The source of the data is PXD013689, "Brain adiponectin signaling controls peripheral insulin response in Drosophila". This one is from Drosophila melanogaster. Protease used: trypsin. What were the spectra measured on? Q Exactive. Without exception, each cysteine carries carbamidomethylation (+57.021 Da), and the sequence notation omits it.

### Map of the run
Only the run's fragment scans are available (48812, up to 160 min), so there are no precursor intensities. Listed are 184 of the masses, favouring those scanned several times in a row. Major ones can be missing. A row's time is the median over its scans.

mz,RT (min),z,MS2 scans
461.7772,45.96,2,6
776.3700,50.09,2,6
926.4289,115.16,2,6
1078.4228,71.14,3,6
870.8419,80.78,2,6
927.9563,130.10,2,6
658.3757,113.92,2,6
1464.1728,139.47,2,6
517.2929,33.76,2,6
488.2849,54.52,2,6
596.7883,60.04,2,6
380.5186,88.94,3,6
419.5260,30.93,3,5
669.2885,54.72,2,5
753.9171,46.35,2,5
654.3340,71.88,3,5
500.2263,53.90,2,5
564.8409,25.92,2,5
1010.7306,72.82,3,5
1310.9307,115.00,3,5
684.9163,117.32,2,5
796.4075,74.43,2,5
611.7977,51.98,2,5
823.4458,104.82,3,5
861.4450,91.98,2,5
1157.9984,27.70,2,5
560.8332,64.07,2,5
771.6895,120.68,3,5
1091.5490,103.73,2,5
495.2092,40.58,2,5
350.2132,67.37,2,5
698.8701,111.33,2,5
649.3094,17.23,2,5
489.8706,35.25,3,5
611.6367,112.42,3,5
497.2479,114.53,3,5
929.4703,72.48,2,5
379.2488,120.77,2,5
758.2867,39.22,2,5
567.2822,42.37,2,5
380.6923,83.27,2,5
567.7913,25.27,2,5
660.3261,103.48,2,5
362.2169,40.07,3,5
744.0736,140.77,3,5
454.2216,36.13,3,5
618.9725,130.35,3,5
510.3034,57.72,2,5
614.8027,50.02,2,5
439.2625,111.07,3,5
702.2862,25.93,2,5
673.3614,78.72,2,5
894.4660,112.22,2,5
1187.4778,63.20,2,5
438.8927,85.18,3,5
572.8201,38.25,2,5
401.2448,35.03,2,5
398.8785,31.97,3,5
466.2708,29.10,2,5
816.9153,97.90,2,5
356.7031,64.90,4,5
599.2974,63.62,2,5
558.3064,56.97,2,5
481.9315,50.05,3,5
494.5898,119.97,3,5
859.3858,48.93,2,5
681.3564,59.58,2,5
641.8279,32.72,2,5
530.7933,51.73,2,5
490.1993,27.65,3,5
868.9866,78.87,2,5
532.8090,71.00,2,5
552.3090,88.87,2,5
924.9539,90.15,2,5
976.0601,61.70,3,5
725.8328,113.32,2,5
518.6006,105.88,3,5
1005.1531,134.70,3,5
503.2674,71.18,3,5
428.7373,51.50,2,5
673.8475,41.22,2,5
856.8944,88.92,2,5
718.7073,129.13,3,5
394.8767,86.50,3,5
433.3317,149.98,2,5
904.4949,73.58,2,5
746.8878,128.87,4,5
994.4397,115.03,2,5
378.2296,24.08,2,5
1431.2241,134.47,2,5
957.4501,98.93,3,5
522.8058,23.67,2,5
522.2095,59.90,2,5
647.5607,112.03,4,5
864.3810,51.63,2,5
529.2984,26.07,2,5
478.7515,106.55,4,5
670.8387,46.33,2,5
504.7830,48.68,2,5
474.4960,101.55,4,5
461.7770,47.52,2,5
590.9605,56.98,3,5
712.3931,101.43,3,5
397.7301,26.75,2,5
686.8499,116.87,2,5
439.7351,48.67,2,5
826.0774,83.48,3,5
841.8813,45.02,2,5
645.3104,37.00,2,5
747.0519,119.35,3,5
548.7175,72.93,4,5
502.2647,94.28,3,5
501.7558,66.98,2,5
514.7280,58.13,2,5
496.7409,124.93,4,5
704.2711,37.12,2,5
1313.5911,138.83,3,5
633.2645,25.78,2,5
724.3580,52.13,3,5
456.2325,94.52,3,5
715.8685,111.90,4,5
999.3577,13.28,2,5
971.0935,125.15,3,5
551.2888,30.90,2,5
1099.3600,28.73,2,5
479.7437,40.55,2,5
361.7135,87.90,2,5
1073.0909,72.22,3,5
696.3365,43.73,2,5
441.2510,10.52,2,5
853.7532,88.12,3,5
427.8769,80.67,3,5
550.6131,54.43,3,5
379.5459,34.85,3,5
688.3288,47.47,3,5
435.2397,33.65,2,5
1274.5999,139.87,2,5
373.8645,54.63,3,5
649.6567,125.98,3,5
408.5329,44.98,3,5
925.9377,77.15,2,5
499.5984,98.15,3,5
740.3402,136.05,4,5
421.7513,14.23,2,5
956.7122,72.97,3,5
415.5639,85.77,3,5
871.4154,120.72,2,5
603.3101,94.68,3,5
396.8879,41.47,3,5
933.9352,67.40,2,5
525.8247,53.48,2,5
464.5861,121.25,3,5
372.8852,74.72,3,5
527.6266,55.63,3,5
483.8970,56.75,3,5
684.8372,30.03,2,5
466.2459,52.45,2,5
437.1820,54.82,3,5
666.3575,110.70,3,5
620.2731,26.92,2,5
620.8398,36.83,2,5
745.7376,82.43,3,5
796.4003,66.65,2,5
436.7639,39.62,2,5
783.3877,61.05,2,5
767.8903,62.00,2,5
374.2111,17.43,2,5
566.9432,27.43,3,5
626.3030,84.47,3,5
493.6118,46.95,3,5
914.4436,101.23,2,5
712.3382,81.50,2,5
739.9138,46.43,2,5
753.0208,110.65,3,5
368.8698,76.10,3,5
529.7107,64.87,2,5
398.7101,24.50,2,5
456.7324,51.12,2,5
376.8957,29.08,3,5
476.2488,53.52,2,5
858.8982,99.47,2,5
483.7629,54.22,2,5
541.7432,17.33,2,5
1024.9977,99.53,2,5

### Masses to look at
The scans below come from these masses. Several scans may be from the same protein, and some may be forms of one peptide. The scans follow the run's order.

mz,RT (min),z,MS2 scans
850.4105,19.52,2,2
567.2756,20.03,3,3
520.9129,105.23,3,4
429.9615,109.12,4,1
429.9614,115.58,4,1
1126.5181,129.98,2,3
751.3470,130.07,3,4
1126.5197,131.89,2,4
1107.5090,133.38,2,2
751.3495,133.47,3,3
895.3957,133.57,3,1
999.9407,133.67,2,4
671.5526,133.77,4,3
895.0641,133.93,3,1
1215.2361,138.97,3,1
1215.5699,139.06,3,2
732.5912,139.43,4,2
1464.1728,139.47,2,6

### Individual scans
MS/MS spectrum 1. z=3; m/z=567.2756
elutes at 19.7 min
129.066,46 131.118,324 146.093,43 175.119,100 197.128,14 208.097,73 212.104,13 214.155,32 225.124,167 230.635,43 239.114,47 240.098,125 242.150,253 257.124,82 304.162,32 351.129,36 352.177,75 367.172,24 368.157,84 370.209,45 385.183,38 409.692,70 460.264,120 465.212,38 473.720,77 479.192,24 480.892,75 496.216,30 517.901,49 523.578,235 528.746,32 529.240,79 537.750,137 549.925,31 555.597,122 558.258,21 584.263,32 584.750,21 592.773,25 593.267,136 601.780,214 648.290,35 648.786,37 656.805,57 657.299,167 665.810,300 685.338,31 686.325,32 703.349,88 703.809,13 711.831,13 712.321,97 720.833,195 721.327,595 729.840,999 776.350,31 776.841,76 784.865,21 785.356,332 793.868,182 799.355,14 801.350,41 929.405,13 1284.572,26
Peptide: LQQQQQQDQDRER
Probability correct: 99%
From: IP13321p (Dmel\CG15784, Q9W4C1)
Assignments: 175.119 is y1, 304.162 is y2, 460.264 is y3, 230.635 is y3 2+, 703.349 is y5, 352.177 is y5 2+, 409.692 is y6 2+, 473.720 is y7 2+, 537.750 is y8 2+, 601.780 is y9 2+, 665.810 is y10 2+, 729.840 is y11 2+, 793.868 is y12 2+, 242.150 is b2, 370.209 is b3, 685.338 is y5-H2O, 686.325 is y5-NH3, 801.350 is y6-NH3, 929.405 is y7-NH3, 465.212 is y7-NH3 2+, 528.746 is y8-H2O 2+, 529.240 is y8-NH3 2+, 592.773 is y9-H2O 2+, 593.267 is y9-NH3 2+, 656.805 is y10-H2O 2+, 657.299 is y10-NH3 2+, 720.833 is y11-H2O 2+, 721.327 is y11-NH3 2+, 784.865 is y12-H2O 2+, 785.356 is y12-NH3 2+, 225.124 is b2-NH3, 214.155 is a2, 257.124 is internal-QQ, 385.183 is internal-QQQ

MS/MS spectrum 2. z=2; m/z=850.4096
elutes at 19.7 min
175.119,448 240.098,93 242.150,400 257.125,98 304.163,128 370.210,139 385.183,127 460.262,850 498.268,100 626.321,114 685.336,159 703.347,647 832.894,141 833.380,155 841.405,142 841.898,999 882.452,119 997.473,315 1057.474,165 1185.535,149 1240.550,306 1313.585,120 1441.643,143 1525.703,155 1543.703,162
The same neutral mass as scan 1, in a different charge state and at about the same time. The peaks in common include that scan's b2, b3, y1, y2, y3 and y5.
Peptide: LQQQQQQDQDRER
Probability correct: 99%
From: IP13321p (Dmel\CG15784, Q9W4C1)
Assignments: 175.119 is y1, 304.163 is y2, 460.262 is y3, 703.347 is y5, 242.150 is b2, 370.210 is b3, 498.268 is b4, 626.321 is b5, 882.452 is b7, 997.473 is b8, 1240.550 is b10, 1525.703 is b12, 685.336 is y5-H2O, 1057.474 is y8-NH3, 1185.535 is y9-NH3, 1313.585 is y10-NH3, 1441.643 is y11-NH3, 841.405 is parent-H2O 2+, 841.898 is parent-NH3 2+, 257.125 is internal-QQ, 385.183 is internal-QQQ

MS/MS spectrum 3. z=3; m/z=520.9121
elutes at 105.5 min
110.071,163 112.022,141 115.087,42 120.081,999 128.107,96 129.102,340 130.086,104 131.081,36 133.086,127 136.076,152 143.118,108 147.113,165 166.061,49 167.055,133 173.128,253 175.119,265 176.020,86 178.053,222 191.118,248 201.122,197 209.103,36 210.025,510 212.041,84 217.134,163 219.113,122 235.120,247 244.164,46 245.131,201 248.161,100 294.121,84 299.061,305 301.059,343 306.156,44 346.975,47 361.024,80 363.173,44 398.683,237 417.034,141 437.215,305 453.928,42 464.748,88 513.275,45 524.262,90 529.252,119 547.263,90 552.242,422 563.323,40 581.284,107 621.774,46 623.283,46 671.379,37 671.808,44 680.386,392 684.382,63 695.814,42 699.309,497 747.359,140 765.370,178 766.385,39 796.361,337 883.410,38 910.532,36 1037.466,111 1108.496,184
Peptide: FAPHAGPSPFDFDR
Probability correct: 99%
From: a variant or close relative of IP13321p (Dmel\CG15784, Q9W4C1)
Assignments: 175.119 is y1, 437.215 is y3, 552.242 is y4, 699.309 is y5, 796.361 is y6, 398.683 is y6 2+, 1037.466 is y9, 1108.496 is y10, 623.283 is y11 2+, 671.808 is y12 2+, 219.113 is b2, 524.262 is b5, 581.284 is b6, 765.370 is b8, 747.359 is b8-H2O, 191.118 is a2, 209.103 is internal-HA, 235.120 is internal-PH, 306.156 is internal-APH, 547.263 is internal-PHAGPS, 110.071 is immonium H, 120.081 is immonium F

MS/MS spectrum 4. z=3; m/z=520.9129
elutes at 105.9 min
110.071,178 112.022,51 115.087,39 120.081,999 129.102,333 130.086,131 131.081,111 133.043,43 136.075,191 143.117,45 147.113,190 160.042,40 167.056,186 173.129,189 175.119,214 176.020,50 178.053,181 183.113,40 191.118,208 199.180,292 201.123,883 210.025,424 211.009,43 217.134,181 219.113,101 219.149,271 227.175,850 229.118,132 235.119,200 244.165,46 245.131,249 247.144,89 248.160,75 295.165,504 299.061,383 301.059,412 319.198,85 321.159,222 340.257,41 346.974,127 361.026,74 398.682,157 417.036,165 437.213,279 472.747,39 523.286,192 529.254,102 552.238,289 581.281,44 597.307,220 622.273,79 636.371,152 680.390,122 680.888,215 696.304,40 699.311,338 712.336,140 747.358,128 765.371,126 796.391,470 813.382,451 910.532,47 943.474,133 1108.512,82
Same precursor as scan 3 and at about the same time. The peaks in common include that scan's b6, b8, y1, y3, y4, y5, y6 2+ and y10.
Peptide: FAPHAGPSPFDFDR
Probability correct: 99%
From: a variant or close relative of IP13321p (Dmel\CG15784, Q9W4C1)
Assignments: 175.119 is y1, 437.213 is y3, 552.238 is y4, 699.311 is y5, 398.682 is y6 2+, 1108.512 is y10, 219.113 is b2, 581.281 is b6, 765.371 is b8, 747.358 is b8-H2O, 191.118 is a2, 110.071 is immonium H, 120.081 is immonium F

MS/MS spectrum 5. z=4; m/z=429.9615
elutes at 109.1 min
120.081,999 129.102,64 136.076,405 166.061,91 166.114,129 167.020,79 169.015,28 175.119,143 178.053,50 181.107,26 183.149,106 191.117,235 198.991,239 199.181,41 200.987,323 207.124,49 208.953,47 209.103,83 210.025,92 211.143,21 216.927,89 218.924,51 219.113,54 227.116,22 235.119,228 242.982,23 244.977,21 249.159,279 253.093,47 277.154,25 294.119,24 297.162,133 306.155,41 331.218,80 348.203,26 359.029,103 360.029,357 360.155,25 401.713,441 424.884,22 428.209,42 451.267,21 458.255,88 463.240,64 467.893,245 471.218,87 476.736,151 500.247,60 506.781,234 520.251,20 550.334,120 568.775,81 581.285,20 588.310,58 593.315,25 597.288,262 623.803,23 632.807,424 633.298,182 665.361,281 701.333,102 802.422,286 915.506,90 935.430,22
Relative to scan 4, the neutral mass is about 156.10 Da heavier. The peaks in common include that scan's b2, b6 and y1. Shifted by that mass, divided by the ion's charge: scan 4's y3 to 593.315 (y4 here), y6 2+ to 476.736 (y7 2+ here).
Peptide: FAPHAGPSPFDFDRR
Probability correct: 99%
From: a variant or close relative of IP13321p (Dmel\CG15784, Q9W4C1)
Assignments: 175.119 is y1, 331.218 is y2, 166.114 is y2 2+, 593.315 is y4, 297.162 is y4 2+, 428.209 is y6 2+, 476.736 is y7 2+, 520.251 is y8 2+, 568.775 is y9 2+, 597.288 is y10 2+, 632.807 is y11 2+, 701.333 is y12 2+, 467.893 is y12 3+, 500.247 is y13 3+, 219.113 is b2, 227.116 is b4 2+, 581.285 is b6, 935.430 is y7-NH3, 623.803 is y11-H2O 2+, 191.117 is a2, 306.155 is internal-APH, 360.155 is internal-PFD, 120.081 is immonium F

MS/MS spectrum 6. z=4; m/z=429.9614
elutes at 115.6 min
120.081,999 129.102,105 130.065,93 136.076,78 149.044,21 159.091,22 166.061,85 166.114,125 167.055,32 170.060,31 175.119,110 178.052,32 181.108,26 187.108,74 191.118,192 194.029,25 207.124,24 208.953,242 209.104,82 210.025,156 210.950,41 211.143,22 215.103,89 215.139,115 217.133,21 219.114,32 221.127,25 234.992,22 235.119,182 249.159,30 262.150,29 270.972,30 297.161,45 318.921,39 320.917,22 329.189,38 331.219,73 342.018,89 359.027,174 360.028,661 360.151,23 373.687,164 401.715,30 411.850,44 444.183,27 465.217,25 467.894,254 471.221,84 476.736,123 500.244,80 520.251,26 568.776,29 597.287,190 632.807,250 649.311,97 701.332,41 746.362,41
The same precursor as scan 5, but 6 min later. Shared peaks include that scan's y7 2+, y8 2+, y9 2+, y10 2+, y11 2+, y12 2+, y12 3+ and y13 3+.
Peptide: FAPHAGPSPFDFDRR
Probability correct: 99%
From: a variant or close relative of IP13321p (Dmel\CG15784, Q9W4C1)
Assignments: 175.119 is y1, 331.219 is y2, 166.114 is y2 2+, 297.161 is y4 2+, 476.736 is y7 2+, 520.251 is y8 2+, 568.776 is y9 2+, 597.287 is y10 2+, 632.807 is y11 2+, 701.332 is y12 2+, 467.894 is y12 3+, 500.244 is y13 3+, 219.114 is b2, 191.118 is a2, 181.108 is internal-HA-CO, 207.124 is internal-PH-CO, 209.104 is internal-HA, 235.119 is internal-PH, 120.081 is immonium F

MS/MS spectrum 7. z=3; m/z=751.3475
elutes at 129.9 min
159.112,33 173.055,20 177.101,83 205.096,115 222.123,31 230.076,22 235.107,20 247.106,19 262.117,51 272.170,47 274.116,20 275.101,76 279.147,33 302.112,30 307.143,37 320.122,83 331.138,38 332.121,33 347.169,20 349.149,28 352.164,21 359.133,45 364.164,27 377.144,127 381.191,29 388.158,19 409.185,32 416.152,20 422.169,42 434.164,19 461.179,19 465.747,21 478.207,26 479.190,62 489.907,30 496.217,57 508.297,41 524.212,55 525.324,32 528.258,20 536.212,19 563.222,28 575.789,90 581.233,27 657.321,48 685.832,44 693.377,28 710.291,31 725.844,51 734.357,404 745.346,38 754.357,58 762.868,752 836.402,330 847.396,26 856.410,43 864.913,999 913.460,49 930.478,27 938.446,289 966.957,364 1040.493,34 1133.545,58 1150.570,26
Peptide: GDFGFGFGPGYGYGYGQPRPR
Probability correct: 99%
From: a variant or close relative of IP13321p (Dmel\CG15784, Q9W4C1)
Assignments: 272.170 is y2, 525.324 is y4, 930.478 is y8, 465.747 is y8 2+, 1150.570 is y10, 575.789 is y10 2+, 657.321 is y11 2+, 685.832 is y12 2+, 734.357 is y13 2+, 762.868 is y14 2+, 836.402 is y15 2+, 864.913 is y16 2+, 938.446 is y17 2+, 966.957 is y18 2+, 1040.493 is y19 2+, 173.055 is b2, 320.122 is b3, 377.144 is b4, 524.212 is b5, 581.233 is b6, 508.297 is y4-NH3, 693.377 is y6-NH3, 913.460 is y8-NH3, 1133.545 is y10-NH3, 725.844 is y13-NH3 2+, 754.357 is y14-NH3 2+, 302.112 is b3-H2O, 359.133 is b4-H2O, 563.222 is b6-H2O, 710.291 is b7-H2O, 349.149 is a4, 496.217 is a5, 745.346 is parent-H2O 3+, 177.101 is internal-FG-CO, 205.096 is internal-FG, 262.117 is internal-GFG, 352.164 is internal-FGF, 409.185 is internal-FGFG

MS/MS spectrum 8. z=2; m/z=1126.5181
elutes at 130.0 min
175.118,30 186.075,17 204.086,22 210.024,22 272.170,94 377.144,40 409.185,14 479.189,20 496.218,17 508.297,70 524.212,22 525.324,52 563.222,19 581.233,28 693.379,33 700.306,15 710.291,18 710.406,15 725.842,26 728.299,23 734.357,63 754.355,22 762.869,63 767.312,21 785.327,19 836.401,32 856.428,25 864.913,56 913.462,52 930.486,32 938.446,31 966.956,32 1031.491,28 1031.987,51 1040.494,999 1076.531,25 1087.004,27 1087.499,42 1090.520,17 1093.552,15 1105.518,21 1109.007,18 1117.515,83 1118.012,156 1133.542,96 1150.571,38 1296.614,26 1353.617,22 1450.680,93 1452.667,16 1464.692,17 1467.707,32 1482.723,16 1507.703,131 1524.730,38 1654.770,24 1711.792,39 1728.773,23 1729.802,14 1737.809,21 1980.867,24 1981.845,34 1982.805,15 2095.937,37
The same neutral mass as scan 7, in a different charge state and at about the same time. Shared peaks include scan 7's y10, y13 2+, y14 2+, y15 2+, y16 2+, y17 2+, y18 2+ and y19 2+.
Peptide: GDFGFGFGPGYGYGYGQPRPR
Probability correct: 99%
From: a variant or close relative of IP13321p (Dmel\CG15784, Q9W4C1)
Assignments: 175.118 is y1, 272.170 is y2, 525.324 is y4, 710.406 is y6, 930.486 is y8, 1093.552 is y9, 1150.571 is y10, 1467.707 is y13, 734.357 is y13 2+, 1524.730 is y14, 762.869 is y14 2+, 836.401 is y15 2+, 864.913 is y16 2+, 938.446 is y17 2+, 966.956 is y18 2+, 1040.494 is y19 2+, 377.144 is b4, 524.212 is b5, 581.233 is b6, 728.299 is b7, 785.327 is b8, 1980.867 is b19, 508.297 is y4-NH3, 693.379 is y6-NH3, 913.462 is y8-NH3, 1076.531 is y9-NH3, 1133.542 is y10-NH3, 1296.614 is y11-NH3, 1353.617 is y12-NH3, 1450.680 is y13-NH3, 725.842 is y13-NH3 2+, 1507.703 is y14-NH3, 754.355 is y14-NH3 2+, 1654.770 is y15-NH3, 1711.792 is y16-NH3, 1031.987 is y19-NH3 2+, 563.222 is b6-H2O, 710.291 is b7-H2O, 767.312 is b8-H2O, 496.218 is a5, 700.306 is a7, 1117.515 is parent-H2O 2+, 1118.012 is parent-NH3 2+, 409.185 is internal-FGFG

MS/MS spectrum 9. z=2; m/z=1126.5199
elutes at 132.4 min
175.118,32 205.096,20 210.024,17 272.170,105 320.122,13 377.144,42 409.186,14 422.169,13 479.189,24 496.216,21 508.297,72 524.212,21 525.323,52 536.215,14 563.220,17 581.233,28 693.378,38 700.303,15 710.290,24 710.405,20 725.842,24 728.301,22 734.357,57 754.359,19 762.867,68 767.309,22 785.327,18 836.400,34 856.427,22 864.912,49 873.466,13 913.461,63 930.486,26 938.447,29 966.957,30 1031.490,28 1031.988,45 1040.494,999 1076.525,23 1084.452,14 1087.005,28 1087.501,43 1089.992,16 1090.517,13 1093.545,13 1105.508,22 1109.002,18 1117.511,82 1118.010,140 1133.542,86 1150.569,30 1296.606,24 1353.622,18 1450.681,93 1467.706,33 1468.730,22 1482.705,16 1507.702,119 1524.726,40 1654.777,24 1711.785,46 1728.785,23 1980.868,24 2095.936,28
Same precursor as scan 8, but 2 min later. Shared peaks include scan 8's y13 2+, y14, y14 2+, y15 2+, y16 2+, y17 2+, y18 2+ and y19 2+.
Peptide: GDFGFGFGPGYGYGYGQPRPR
Probability correct: 99%
From: a variant or close relative of IP13321p (Dmel\CG15784, Q9W4C1)
Assignments: 175.118 is y1, 272.170 is y2, 525.323 is y4, 710.405 is y6, 873.466 is y7, 930.486 is y8, 1093.545 is y9, 1150.569 is y10, 1467.706 is y13, 734.357 is y13 2+, 1524.726 is y14, 762.867 is y14 2+, 836.400 is y15 2+, 864.912 is y16 2+, 938.447 is y17 2+, 966.957 is y18 2+, 1040.494 is y19 2+, 320.122 is b3, 377.144 is b4, 524.212 is b5, 581.233 is b6, 728.301 is b7, 785.327 is b8, 1980.868 is b19, 508.297 is y4-NH3, 693.378 is y6-NH3, 913.461 is y8-NH3, 1076.525 is y9-NH3, 1133.542 is y10-NH3, 1296.606 is y11-NH3, 1353.622 is y12-NH3, 1450.681 is y13-NH3, 725.842 is y13-NH3 2+, 1507.702 is y14-NH3, 754.359 is y14-NH3 2+, 1654.777 is y15-NH3, 1711.785 is y16-NH3, 563.220 is b6-H2O, 710.290 is b7-H2O, 767.309 is b8-H2O, 1084.452 is b11-H2O, 496.216 is a5, 700.303 is a7, 1117.511 is parent-H2O 2+, 1118.010 is parent-NH3 2+, 205.096 is internal-FG, 409.186 is internal-FGFG

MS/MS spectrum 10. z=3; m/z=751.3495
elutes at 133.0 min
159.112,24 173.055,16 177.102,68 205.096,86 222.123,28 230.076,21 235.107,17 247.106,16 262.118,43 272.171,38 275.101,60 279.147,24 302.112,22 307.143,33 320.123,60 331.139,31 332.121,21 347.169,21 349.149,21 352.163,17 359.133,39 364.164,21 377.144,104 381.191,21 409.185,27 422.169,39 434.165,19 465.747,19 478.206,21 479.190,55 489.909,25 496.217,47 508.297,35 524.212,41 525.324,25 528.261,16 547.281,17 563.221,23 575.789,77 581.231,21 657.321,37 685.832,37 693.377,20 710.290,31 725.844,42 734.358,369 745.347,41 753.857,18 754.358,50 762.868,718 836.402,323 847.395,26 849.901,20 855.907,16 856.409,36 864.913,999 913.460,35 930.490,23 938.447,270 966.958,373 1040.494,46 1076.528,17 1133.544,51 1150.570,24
The same neutral mass as scan 9, in a different charge state. Shared peaks include that scan's y10, y13 2+, y14 2+, y15 2+, y16 2+, y17 2+, y18 2+ and y19 2+.
Peptide: GDFGFGFGPGYGYGYGQPRPR
Probability correct: 99%
From: a variant or close relative of IP13321p (Dmel\CG15784, Q9W4C1)
Assignments: 272.171 is y2, 525.324 is y4, 930.490 is y8, 465.747 is y8 2+, 547.281 is y9 2+, 1150.570 is y10, 575.789 is y10 2+, 657.321 is y11 2+, 685.832 is y12 2+, 734.358 is y13 2+, 762.868 is y14 2+, 836.402 is y15 2+, 864.913 is y16 2+, 938.447 is y17 2+, 966.958 is y18 2+, 1040.494 is y19 2+, 173.055 is b2, 320.123 is b3, 377.144 is b4, 524.212 is b5, 581.231 is b6, 508.297 is y4-NH3, 693.377 is y6-NH3, 913.460 is y8-NH3, 1076.528 is y9-NH3, 1133.544 is y10-NH3, 725.844 is y13-NH3 2+, 754.358 is y14-NH3 2+, 302.112 is b3-H2O, 359.133 is b4-H2O, 563.221 is b6-H2O, 710.290 is b7-H2O, 349.149 is a4, 496.217 is a5, 745.347 is parent-H2O 3+, 177.102 is internal-FG-CO, 205.096 is internal-FG, 262.118 is internal-GFG, 352.163 is internal-FGF, 409.185 is internal-FGFG

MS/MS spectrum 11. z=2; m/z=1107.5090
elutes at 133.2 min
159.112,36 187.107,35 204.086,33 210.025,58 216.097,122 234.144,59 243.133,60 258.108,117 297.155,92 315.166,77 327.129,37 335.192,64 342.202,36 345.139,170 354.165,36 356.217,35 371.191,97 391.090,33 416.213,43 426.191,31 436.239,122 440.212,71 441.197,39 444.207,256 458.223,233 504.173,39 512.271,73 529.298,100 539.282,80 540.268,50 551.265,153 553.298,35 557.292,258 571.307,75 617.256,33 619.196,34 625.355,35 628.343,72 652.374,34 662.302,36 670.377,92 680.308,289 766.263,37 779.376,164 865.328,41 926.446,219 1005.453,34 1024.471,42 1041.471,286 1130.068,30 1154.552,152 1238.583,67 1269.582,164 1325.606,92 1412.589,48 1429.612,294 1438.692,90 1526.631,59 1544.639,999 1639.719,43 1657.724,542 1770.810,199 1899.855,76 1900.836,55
Peptide: VSQELIDCDIDFVEDTTSK
Probability correct: 99%
From: IP13321p (Dmel\CG15784, Q9W4C1)
Assignments: 234.144 is y2, 335.192 is y3, 436.239 is y4, 551.265 is y5, 680.308 is y6, 779.376 is y7, 926.446 is y8, 1041.471 is y9, 1154.552 is y10, 1269.582 is y11, 1429.612 is y12, 1544.639 is y13, 1657.724 is y14, 1770.810 is y15, 1899.855 is y16, 187.107 is b2, 315.166 is b3, 444.207 is b4, 557.292 is b5, 670.377 is b6, 662.302 is y6-H2O, 1412.589 is y12-NH3, 1526.631 is y13-H2O, 1639.719 is y14-H2O, 1005.453 is y17-H2O 2+, 297.155 is b3-H2O, 539.282 is b5-H2O, 540.268 is b5-NH3, 159.112 is a2, 416.213 is a4, 529.298 is a5, 216.097 is internal-SQ, 243.133 is internal-EL, 258.108 is internal-QE, 327.129 is internal-SQE-H2O, 342.202 is internal-LID, 345.139 is internal-SQE, 356.217 is internal-ELI, 371.191 is internal-QEL, 391.090 is internal-DCD, 458.223 is internal-SQEL, 504.173 is internal-IDCD

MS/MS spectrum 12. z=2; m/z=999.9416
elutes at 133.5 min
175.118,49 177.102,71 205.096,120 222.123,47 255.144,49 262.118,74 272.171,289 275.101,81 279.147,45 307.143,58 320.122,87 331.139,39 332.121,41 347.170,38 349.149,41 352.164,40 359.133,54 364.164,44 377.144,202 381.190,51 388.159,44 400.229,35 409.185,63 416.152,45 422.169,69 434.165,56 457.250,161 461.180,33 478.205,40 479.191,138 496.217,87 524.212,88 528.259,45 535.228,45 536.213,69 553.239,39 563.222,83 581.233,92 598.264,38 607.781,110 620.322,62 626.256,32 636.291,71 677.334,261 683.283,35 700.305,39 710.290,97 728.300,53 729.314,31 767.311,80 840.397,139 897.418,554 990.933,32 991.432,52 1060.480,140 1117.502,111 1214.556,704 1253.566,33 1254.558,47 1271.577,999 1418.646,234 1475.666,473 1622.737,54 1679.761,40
Against scan 7, the neutral mass is about 253.15 Da lighter. Shared peaks include scan 7's b3, b4, b5, b6 and y2. Moved by the same mass, divided by the ion's charge: scan 7's y8 to 677.334 (y6 here), y10 to 897.418 (y8 here), y13 2+ to 607.781 (y11 2+ here), y14 2+ to 636.291 (y12 2+ here).
Peptide: GDFGFGFGPGYGYGYGQPR
Probability correct: 99%
From: a variant or close relative of IP13321p (Dmel\CG15784, Q9W4C1)
Assignments: 175.118 is y1, 272.171 is y2, 400.229 is y3, 457.250 is y4, 677.334 is y6, 840.397 is y7, 897.418 is y8, 1060.480 is y9, 1117.502 is y10, 1214.556 is y11, 607.781 is y11 2+, 1271.577 is y12, 636.291 is y12 2+, 1418.646 is y13, 1475.666 is y14, 1622.737 is y15, 1679.761 is y16, 320.122 is b3, 377.144 is b4, 524.212 is b5, 581.233 is b6, 728.300 is b7, 255.144 is y2-NH3, 1254.558 is y12-NH3, 359.133 is b4-H2O, 563.222 is b6-H2O, 710.290 is b7-H2O, 767.311 is b8-H2O, 349.149 is a4, 496.217 is a5, 553.239 is a6, 700.305 is a7, 990.933 is parent-H2O 2+, 991.432 is parent-NH3 2+, 177.102 is internal-FG-CO, 205.096 is internal-FG, 262.118 is internal-GFG, 352.164 is internal-FGF, 409.185 is internal-FGFG

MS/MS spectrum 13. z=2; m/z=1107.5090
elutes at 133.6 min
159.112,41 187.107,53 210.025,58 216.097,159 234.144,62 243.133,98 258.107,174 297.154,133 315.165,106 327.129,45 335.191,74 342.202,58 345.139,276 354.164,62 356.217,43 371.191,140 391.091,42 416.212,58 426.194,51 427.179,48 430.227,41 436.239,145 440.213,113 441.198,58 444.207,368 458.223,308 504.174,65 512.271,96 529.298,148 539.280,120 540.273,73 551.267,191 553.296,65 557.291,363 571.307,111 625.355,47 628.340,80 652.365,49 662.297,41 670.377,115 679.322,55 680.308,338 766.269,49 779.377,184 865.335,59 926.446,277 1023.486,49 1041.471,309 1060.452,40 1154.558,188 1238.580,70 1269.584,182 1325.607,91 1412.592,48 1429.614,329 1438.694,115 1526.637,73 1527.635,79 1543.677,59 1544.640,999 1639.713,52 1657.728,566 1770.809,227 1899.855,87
The same precursor as scan 11 and at about the same time. Recurring here: scan 11's y9, y10, y11, y12, y13, y14, y15 and y16.
Peptide: VSQELIDCDIDFVEDTTSK
Probability correct: 99%
From: IP13321p (Dmel\CG15784, Q9W4C1)
Assignments: 234.144 is y2, 335.191 is y3, 436.239 is y4, 551.267 is y5, 680.308 is y6, 779.377 is y7, 926.446 is y8, 1041.471 is y9, 1154.558 is y10, 1269.584 is y11, 1429.614 is y12, 1544.640 is y13, 1657.728 is y14, 1770.809 is y15, 1899.855 is y16, 187.107 is b2, 315.165 is b3, 444.207 is b4, 557.291 is b5, 670.377 is b6, 1060.452 is b9, 662.297 is y6-H2O, 1412.592 is y12-NH3, 1526.637 is y13-H2O, 1639.713 is y14-H2O, 297.154 is b3-H2O, 426.194 is b4-H2O, 427.179 is b4-NH3, 539.280 is b5-H2O, 652.365 is b6-H2O, 159.112 is a2, 416.212 is a4, 529.298 is a5, 216.097 is internal-SQ, 243.133 is internal-EL, 258.107 is internal-QE, 327.129 is internal-SQE-H2O, 342.202 is internal-LID, 345.139 is internal-SQE, 356.217 is internal-ELI, 371.191 is internal-QEL, 391.091 is internal-DCD, 458.223 is internal-SQEL, 504.174 is internal-IDCD, 1527.635 is y13-H2O iso1

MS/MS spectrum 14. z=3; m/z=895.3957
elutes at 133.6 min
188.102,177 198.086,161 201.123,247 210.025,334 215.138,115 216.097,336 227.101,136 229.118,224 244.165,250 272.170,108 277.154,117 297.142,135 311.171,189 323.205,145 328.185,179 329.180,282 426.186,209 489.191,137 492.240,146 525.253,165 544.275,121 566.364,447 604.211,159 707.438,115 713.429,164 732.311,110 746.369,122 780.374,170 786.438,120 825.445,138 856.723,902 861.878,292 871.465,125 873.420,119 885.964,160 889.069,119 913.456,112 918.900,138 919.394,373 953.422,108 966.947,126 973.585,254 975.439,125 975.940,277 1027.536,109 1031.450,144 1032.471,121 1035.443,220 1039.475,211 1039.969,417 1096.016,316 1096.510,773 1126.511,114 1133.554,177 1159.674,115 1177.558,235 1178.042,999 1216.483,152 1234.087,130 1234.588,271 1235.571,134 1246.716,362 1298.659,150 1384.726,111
Peptide: DCRGDFGFGFGPGYGYGYGQPRPR picked at isotope +1
Probability correct: 85%
From: a variant or close relative of IP13321p (Dmel\CG15784, Q9W4C1)
Assignments: 272.170 is y2, 966.947 is y18 2+, 1126.511 is y21 2+, 856.723 is y23 3+, 489.191 is b4, 604.211 is b5, 1216.483 is b11, 913.456 is y8-NH3, 1133.554 is y10-NH3, 889.069 is parent-H2O 3+

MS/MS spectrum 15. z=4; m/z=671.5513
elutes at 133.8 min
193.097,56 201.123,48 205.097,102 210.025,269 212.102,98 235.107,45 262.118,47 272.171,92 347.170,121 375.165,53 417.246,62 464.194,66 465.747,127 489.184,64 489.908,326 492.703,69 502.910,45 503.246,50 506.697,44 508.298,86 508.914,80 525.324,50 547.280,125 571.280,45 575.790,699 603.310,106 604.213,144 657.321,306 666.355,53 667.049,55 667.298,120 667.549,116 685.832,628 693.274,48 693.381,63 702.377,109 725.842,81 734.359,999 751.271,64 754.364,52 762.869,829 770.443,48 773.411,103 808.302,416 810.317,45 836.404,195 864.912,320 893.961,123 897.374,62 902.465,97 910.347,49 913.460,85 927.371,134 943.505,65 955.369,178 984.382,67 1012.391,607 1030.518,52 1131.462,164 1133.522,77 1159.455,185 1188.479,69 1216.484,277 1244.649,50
Compared with scan 10, this peptide measures about 431.15 Da heavier. Shared peaks include scan 10's y9 2+, y10 2+, y11 2+, y12 2+, y13 2+, y14 2+, y15 2+ and y16 2+. Moved by the same mass: that scan's b2 to 604.213 (b5 here), b4 to 808.302 (b7 here), b5 to 955.369 (b8 here), b6 to 1012.391 (b9 here).
Peptide: DCRGDFGFGFGPGYGYGYGQPRPR
Probability correct: 99%
From: a variant or close relative of IP13321p (Dmel\CG15784, Q9W4C1)
Assignments: 272.171 is y2, 525.324 is y4, 465.747 is y8 2+, 547.280 is y9 2+, 575.790 is y10 2+, 657.321 is y11 2+, 685.832 is y12 2+, 734.359 is y13 2+, 489.908 is y13 3+, 762.869 is y14 2+, 508.914 is y14 3+, 836.404 is y15 2+, 864.912 is y16 2+, 489.184 is b4, 604.213 is b5, 808.302 is b7, 955.369 is b8, 1012.391 is b9, 506.697 is b9 2+, 1159.455 is b10, 1216.484 is b11, 508.298 is y4-NH3, 693.381 is y6-NH3, 913.460 is y8-NH3, 725.842 is y13-NH3 2+, 927.371 is a8, 1131.462 is a10, 1188.479 is a11, 667.049 is parent-H2O 4+, 667.298 is parent-NH3 4+, 205.097 is internal-FG, 212.102 is internal-GPG, 262.118 is internal-GFG, 375.165 is internal-GPGY, 667.549 is parent-NH3 4+ iso1

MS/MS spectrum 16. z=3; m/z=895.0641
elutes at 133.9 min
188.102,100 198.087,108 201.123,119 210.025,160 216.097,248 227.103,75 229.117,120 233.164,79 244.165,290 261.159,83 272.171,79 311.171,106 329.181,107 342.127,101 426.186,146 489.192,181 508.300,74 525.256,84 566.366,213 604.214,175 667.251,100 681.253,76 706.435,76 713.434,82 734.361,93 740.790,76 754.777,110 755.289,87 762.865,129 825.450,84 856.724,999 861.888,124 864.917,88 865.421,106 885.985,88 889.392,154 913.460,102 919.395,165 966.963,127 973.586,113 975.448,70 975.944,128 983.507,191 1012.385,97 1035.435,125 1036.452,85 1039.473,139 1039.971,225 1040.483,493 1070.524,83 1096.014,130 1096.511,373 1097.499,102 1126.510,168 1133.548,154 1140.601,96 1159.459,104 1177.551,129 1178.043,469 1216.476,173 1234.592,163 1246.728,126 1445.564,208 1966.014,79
The same neutral mass as scan 15, in a different charge state and at about the same time. Shared peaks include scan 15's b5, b9, b10, b11, y2, y13 2+, y14 2+ and y16 2+.
Peptide: DCRGDFGFGFGPGYGYGYGQPRPR
Probability correct: 90%
From: a variant or close relative of IP13321p (Dmel\CG15784, Q9W4C1)
Assignments: 272.171 is y2, 734.361 is y13 2+, 762.865 is y14 2+, 864.917 is y16 2+, 966.963 is y18 2+, 1040.483 is y19 2+, 1126.510 is y21 2+, 856.724 is y23 3+, 489.192 is b4, 604.214 is b5, 1012.385 is b9, 1159.459 is b10, 1216.476 is b11, 508.300 is y4-NH3, 913.460 is y8-NH3, 1133.548 is y10-NH3, 889.392 is parent-NH3 3+, 865.421 is y16 2+ iso1

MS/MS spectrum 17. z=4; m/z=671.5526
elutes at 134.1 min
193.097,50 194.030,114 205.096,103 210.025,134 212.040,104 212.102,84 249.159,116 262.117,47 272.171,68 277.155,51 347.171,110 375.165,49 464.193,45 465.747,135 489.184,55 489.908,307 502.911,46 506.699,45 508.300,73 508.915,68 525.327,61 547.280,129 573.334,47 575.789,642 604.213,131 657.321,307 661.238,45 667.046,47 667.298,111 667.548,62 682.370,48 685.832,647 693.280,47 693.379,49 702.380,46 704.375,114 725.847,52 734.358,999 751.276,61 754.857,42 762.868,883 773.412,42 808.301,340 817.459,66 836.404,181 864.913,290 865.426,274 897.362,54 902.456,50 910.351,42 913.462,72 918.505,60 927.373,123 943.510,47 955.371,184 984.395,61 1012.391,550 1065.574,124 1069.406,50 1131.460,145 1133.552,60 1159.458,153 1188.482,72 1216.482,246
The same precursor as scan 15 and at about the same time. Shared peaks include that scan's y11 2+, y12 2+, y13 2+, y13 3+, y14 2+, y14 3+, y15 2+ and y16 2+.
Peptide: DCRGDFGFGFGPGYGYGYGQPRPR
Probability correct: 99%
From: a variant or close relative of IP13321p (Dmel\CG15784, Q9W4C1)
Assignments: 272.171 is y2, 525.327 is y4, 465.747 is y8 2+, 547.280 is y9 2+, 575.789 is y10 2+, 657.321 is y11 2+, 685.832 is y12 2+, 734.358 is y13 2+, 489.908 is y13 3+, 762.868 is y14 2+, 508.915 is y14 3+, 836.404 is y15 2+, 864.913 is y16 2+, 489.184 is b4, 604.213 is b5, 751.276 is b6, 808.301 is b7, 955.371 is b8, 1012.391 is b9, 506.699 is b9 2+, 1159.458 is b10, 1216.482 is b11, 508.300 is y4-NH3, 693.379 is y6-NH3, 913.462 is y8-NH3, 1133.552 is y10-NH3, 725.847 is y13-NH3 2+, 927.373 is a8, 984.395 is a9, 1131.460 is a10, 1188.482 is a11, 667.046 is parent-H2O 4+, 667.298 is parent-NH3 4+, 205.096 is internal-FG, 212.102 is internal-GPG, 262.117 is internal-GFG, 375.165 is internal-GPGY, 667.548 is parent-NH3 4+ iso1

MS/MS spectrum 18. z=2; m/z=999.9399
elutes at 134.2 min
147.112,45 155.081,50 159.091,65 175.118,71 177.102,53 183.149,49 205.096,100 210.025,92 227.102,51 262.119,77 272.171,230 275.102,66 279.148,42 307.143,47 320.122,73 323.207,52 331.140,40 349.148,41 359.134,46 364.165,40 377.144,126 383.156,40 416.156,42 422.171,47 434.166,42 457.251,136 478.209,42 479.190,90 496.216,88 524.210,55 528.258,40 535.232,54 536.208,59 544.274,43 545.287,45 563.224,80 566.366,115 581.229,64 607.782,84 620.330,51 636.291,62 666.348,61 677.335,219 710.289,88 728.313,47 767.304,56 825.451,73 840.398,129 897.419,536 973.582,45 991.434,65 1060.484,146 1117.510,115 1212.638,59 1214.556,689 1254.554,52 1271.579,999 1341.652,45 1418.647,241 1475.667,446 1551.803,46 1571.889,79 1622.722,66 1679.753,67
Same precursor as scan 12. Recurring here: that scan's y11, y11 2+, y12, y12 2+, y13, y14, y15 and y16.
Peptide: GDFGFGFGPGYGYGYGQPR
Probability correct: 99%
From: a variant or close relative of IP13321p (Dmel\CG15784, Q9W4C1)
Assignments: 175.118 is y1, 272.171 is y2, 457.251 is y4, 677.335 is y6, 840.398 is y7, 897.419 is y8, 1060.484 is y9, 1117.510 is y10, 1214.556 is y11, 607.782 is y11 2+, 1271.579 is y12, 636.291 is y12 2+, 1418.647 is y13, 1475.667 is y14, 1622.722 is y15, 1679.753 is y16, 320.122 is b3, 377.144 is b4, 524.210 is b5, 581.229 is b6, 1254.554 is y12-NH3, 359.134 is b4-H2O, 563.224 is b6-H2O, 710.289 is b7-H2O, 349.148 is a4, 496.216 is a5, 991.434 is parent-NH3 2+, 155.081 is internal-GP, 177.102 is internal-FG-CO, 205.096 is internal-FG, 262.119 is internal-GFG

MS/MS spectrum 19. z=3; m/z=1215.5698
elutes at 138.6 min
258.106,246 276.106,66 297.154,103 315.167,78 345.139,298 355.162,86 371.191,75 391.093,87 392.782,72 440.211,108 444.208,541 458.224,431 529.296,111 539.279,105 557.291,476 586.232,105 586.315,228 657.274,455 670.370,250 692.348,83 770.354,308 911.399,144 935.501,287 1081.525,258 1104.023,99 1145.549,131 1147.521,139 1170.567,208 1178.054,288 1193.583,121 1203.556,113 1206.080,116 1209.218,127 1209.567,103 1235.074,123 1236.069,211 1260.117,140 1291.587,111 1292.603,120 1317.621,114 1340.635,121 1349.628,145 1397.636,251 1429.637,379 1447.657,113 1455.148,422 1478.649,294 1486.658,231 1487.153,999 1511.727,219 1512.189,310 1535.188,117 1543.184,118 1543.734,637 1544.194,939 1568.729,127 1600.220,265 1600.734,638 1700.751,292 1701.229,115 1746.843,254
Peptide: VSQELIDCDIDFVEDTTSKVEEEARM(ox)PPASSK picked at isotope +3
Probability correct: 85%
From: IP13321p (Dmel\CG15784, Q9W4C1)
Assignments: 586.315 is y6, 1104.023 is y20 2+, 1235.074 is y22 2+, 1486.658 is y26 2+, 1543.184 is y27 2+, 315.167 is b3, 444.208 is b4, 557.291 is b5, 670.370 is b6, 1455.148 is b25 2+, 1429.637 is y13-NH3, 1340.635 is y24-NH3 2+, 297.154 is b3-H2O, 539.279 is b5-H2O, 1203.556 is b21-H2O 2+, 1568.729 is b27-NH3 2+, 529.296 is a5, 345.139 is internal-SQE, 371.191 is internal-QEL, 391.093 is internal-DCD, 440.211 is internal-PPASS, 458.224 is internal-SQEL, 1487.153 is y26 2+ iso1

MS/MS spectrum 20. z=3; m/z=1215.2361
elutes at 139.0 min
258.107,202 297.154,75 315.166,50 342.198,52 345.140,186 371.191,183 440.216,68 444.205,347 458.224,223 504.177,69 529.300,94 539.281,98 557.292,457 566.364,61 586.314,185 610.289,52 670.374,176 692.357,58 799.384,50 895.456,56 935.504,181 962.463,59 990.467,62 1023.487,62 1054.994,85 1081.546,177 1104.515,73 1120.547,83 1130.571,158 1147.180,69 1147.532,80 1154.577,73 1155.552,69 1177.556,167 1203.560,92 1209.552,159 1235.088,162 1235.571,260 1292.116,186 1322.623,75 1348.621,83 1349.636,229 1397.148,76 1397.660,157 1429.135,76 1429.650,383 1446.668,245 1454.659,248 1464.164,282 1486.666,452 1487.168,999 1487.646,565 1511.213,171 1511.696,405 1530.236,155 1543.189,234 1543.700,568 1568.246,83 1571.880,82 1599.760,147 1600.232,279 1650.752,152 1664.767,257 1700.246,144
Peptide: VSQELIDCDIDFVEDTTSKVEEEARM(ox)PPASSK picked at isotope +2
Probability correct: 85%
From: IP13321p (Dmel\CG15784, Q9W4C1)
Assignments: 586.314 is y6, 1446.668 is y13, 1177.556 is y21 2+, 1235.088 is y22 2+, 1429.135 is y25 2+, 1486.666 is y26 2+, 1543.189 is y27 2+, 1599.760 is y28 2+, 315.166 is b3, 444.205 is b4, 557.292 is b5, 670.374 is b6, 1154.577 is y11-CH4SO, 1429.650 is y13-NH3, 1397.148 is y25-CH4SO 2+, 1454.659 is y26-CH4SO 2+, 297.154 is b3-H2O, 539.281 is b5-H2O, 1155.552 is b10-H2O, 1203.560 is b21-H2O 2+, 342.198 is internal-LID, 345.140 is internal-SQE, 371.191 is internal-QEL, 458.224 is internal-SQEL, 504.177 is internal-IDCD, 1397.660 is y25-CH4SO 2+ iso1, 1487.168 is y26 2+ iso1, 1543.700 is y27 2+ iso1

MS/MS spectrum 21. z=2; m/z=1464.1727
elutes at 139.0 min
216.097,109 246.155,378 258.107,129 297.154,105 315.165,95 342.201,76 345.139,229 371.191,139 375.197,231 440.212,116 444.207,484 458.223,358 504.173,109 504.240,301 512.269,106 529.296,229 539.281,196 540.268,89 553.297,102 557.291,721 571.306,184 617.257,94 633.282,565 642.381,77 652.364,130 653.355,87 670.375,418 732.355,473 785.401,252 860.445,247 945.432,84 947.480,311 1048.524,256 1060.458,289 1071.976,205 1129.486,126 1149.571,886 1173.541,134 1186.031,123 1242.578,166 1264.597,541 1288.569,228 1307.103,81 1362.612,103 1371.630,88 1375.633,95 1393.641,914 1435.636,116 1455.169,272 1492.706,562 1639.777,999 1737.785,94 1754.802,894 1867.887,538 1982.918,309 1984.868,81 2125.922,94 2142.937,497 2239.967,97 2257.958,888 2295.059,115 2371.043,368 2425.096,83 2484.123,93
Compared with scan 11, this peptide measures about 713.33 Da heavier. The peaks in common include scan 11's b3, b4, b5 and b6. Shifted by that mass: scan 11's y2 to 947.480 (y8 here), y3 to 1048.524 (y9 here), y4 to 1149.571 (y10 here), y5 to 1264.597 (y11 here), y6 to 1393.641 (y12 here).
Peptide: VSQELIDCDIDFVEDTTSKVEEEAR
Probability correct: 98%
From: IP13321p (Dmel\CG15784, Q9W4C1)
Assignments: 246.155 is y2, 375.197 is y3, 504.240 is y4, 633.282 is y5, 732.355 is y6, 860.445 is y7, 947.480 is y8, 1048.524 is y9, 1149.571 is y10, 1264.597 is y11, 1393.641 is y12, 1492.706 is y13, 1639.777 is y14, 1754.802 is y15, 1867.887 is y16, 1982.918 is y17, 2142.937 is y18, 1071.976 is y18 2+, 2257.958 is y19, 1129.486 is y19 2+, 2371.043 is y20, 1186.031 is y20 2+, 2484.123 is y21, 1242.578 is y21 2+, 1307.103 is y22 2+, 315.165 is b3, 444.207 is b4, 557.291 is b5, 670.375 is b6, 785.401 is b7, 945.432 is b8, 1060.458 is b9, 1173.541 is b10, 1288.569 is b11, 1435.636 is b12, 2295.059 is b20, 1375.633 is y12-H2O, 1737.785 is y15-NH3, 2125.922 is y18-NH3, 2239.967 is y19-H2O, 1362.612 is y23-NH3 2+, 297.154 is b3-H2O, 539.281 is b5-H2O, 540.268 is b5-NH3, 652.364 is b6-H2O, 529.296 is a5, 642.381 is a6, 1455.169 is parent-H2O 2+, 216.097 is internal-SQ, 258.107 is internal-QE, 342.201 is internal-LID, 345.139 is internal-SQE, 371.191 is internal-QEL, 458.223 is internal-SQEL, 504.173 is internal-IDCD

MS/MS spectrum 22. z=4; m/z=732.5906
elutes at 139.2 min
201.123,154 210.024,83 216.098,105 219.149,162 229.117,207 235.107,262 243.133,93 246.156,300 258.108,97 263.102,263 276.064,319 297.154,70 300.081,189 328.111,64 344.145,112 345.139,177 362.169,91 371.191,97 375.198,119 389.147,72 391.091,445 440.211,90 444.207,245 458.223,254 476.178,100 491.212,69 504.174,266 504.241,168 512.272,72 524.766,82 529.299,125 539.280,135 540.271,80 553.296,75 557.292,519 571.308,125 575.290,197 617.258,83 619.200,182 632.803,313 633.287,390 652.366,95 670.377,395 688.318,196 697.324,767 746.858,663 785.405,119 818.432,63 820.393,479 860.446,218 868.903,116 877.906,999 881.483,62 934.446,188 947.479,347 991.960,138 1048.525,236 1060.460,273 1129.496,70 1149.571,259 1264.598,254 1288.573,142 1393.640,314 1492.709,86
The same neutral mass as scan 21, at another charge and at about the same time. Recurring here: that scan's y7, y8, y9, y10, y11, y12, y13 and y19 2+.
Peptide: VSQELIDCDIDFVEDTTSKVEEEAR
Probability correct: 99%
From: IP13321p (Dmel\CG15784, Q9W4C1)
Assignments: 246.156 is y2, 375.198 is y3, 504.241 is y4, 633.287 is y5, 860.446 is y7, 947.479 is y8, 1048.525 is y9, 524.766 is y9 2+, 1149.571 is y10, 575.290 is y10 2+, 1264.598 is y11, 632.803 is y11 2+, 1393.640 is y12, 697.324 is y12 2+, 1492.709 is y13, 746.858 is y13 2+, 820.393 is y14 2+, 877.906 is y15 2+, 934.446 is y16 2+, 991.960 is y17 2+, 1129.496 is y19 2+, 444.207 is b4, 557.292 is b5, 670.377 is b6, 785.405 is b7, 1060.460 is b9, 1288.573 is b11, 688.318 is y12-H2O 2+, 868.903 is y15-H2O 2+, 297.154 is b3-H2O, 539.280 is b5-H2O, 652.366 is b6-H2O, 529.299 is a5, 201.123 is internal-ID-CO, 216.098 is internal-SQ, 229.117 is internal-ID, 235.107 is internal-DF-CO, 243.133 is internal-EL, 258.108 is internal-QE, 263.102 is internal-DF, 276.064 is internal-DC, 344.145 is internal-DID, 345.139 is internal-SQE, 362.169 is internal-DFV, 371.191 is internal-QEL, 389.147 is internal-IDC, 391.091 is internal-DCD, 458.223 is internal-SQEL, 491.212 is internal-DIDF, 504.174 is internal-IDCD

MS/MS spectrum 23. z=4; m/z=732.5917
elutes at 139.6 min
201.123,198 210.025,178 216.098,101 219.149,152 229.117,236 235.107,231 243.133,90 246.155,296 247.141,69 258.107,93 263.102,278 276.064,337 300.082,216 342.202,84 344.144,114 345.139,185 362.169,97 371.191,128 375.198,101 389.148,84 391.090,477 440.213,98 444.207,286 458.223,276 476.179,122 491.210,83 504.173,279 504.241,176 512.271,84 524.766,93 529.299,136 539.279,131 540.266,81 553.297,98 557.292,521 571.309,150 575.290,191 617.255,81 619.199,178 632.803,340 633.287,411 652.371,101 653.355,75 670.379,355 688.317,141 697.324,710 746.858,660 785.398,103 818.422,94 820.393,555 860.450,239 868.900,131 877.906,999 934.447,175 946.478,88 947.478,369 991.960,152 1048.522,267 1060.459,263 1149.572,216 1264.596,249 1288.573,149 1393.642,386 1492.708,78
Same precursor as scan 22 and at about the same time. The peaks in common include that scan's y12, y12 2+, y13, y13 2+, y14 2+, y15 2+, y16 2+ and y17 2+.
Peptide: VSQELIDCDIDFVEDTTSKVEEEAR
Probability correct: 99%
From: IP13321p (Dmel\CG15784, Q9W4C1)
Assignments: 246.155 is y2, 375.198 is y3, 504.241 is y4, 633.287 is y5, 860.450 is y7, 947.478 is y8, 1048.522 is y9, 524.766 is y9 2+, 1149.572 is y10, 575.290 is y10 2+, 1264.596 is y11, 632.803 is y11 2+, 1393.642 is y12, 697.324 is y12 2+, 1492.708 is y13, 746.858 is y13 2+, 820.393 is y14 2+, 877.906 is y15 2+, 934.447 is y16 2+, 991.960 is y17 2+, 444.207 is b4, 557.292 is b5, 670.379 is b6, 785.398 is b7, 1060.459 is b9, 1288.573 is b11, 688.317 is y12-H2O 2+, 868.900 is y15-H2O 2+, 539.279 is b5-H2O, 540.266 is b5-NH3, 652.371 is b6-H2O, 653.355 is b6-NH3, 529.299 is a5, 201.123 is internal-ID-CO, 216.098 is internal-SQ, 229.117 is internal-ID, 235.107 is internal-DF-CO, 243.133 is internal-EL, 258.107 is internal-QE, 263.102 is internal-DF, 276.064 is internal-DC, 342.202 is internal-LID, 344.144 is internal-DID, 345.139 is internal-SQE, 362.169 is internal-DFV, 371.191 is internal-QEL, 389.148 is internal-IDC, 391.090 is internal-DCD, 458.223 is internal-SQEL, 491.210 is internal-DIDF, 504.173 is internal-IDCD

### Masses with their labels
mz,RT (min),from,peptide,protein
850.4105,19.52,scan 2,LQQQQQQDQDRER,IP13321p (Q9W4C1)
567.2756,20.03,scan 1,LQQQQQQDQDRER,IP13321p (Q9W4C1)
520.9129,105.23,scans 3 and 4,FAPHAGPSPFDFDR,a variant or close relative of IP13321p (Q9W4C1)
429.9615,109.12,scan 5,FAPHAGPSPFDFDRR,a variant or close relative of IP13321p (Q9W4C1)
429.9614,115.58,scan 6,FAPHAGPSPFDFDRR,a variant or close relative of IP13321p (Q9W4C1)
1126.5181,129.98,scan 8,GDFGFGFGPGYGYGYGQPRPR,a variant or close relative of IP13321p (Q9W4C1)
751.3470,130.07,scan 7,GDFGFGFGPGYGYGYGQPRPR,a variant or close relative of IP13321p (Q9W4C1)
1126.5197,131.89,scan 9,GDFGFGFGPGYGYGYGQPRPR,a variant or close relative of IP13321p (Q9W4C1)
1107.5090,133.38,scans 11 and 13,VSQELIDCDIDFVEDTTSK,IP13321p (Q9W4C1)
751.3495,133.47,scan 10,GDFGFGFGPGYGYGYGQPRPR,a variant or close relative of IP13321p (Q9W4C1)
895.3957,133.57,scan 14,DCRGDFGFGFGPGYGYGYGQPRPR picked at isotope +1,a variant or close relative of IP13321p (Q9W4C1)
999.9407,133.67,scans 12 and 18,GDFGFGFGPGYGYGYGQPR,a variant or close relative of IP13321p (Q9W4C1)
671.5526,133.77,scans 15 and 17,DCRGDFGFGFGPGYGYGYGQPRPR,a variant or close relative of IP13321p (Q9W4C1)
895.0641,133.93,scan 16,DCRGDFGFGFGPGYGYGYGQPRPR,a variant or close relative of IP13321p (Q9W4C1)
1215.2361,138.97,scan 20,VSQELIDCDIDFVEDTTSKVEEEARM(ox)PPASSK picked at isotope +2,IP13321p (Q9W4C1)
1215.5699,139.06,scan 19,VSQELIDCDIDFVEDTTSKVEEEARM(ox)PPASSK picked at isotope +3,IP13321p (Q9W4C1)
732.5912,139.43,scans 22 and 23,VSQELIDCDIDFVEDTTSKVEEEAR,IP13321p (Q9W4C1)
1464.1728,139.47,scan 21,VSQELIDCDIDFVEDTTSKVEEEAR,IP13321p (Q9W4C1)

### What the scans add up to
- Scans 1, 2, 3, 4, 5, 6, 7, 8, 9, 10, 11, 12, 13, 14, 15, 16, 17, 18, 19, 20, 21, 22 and 23: 9 peptides of IP13321p (Dmel\CG15784, Q9W4C1) or of its close relatives.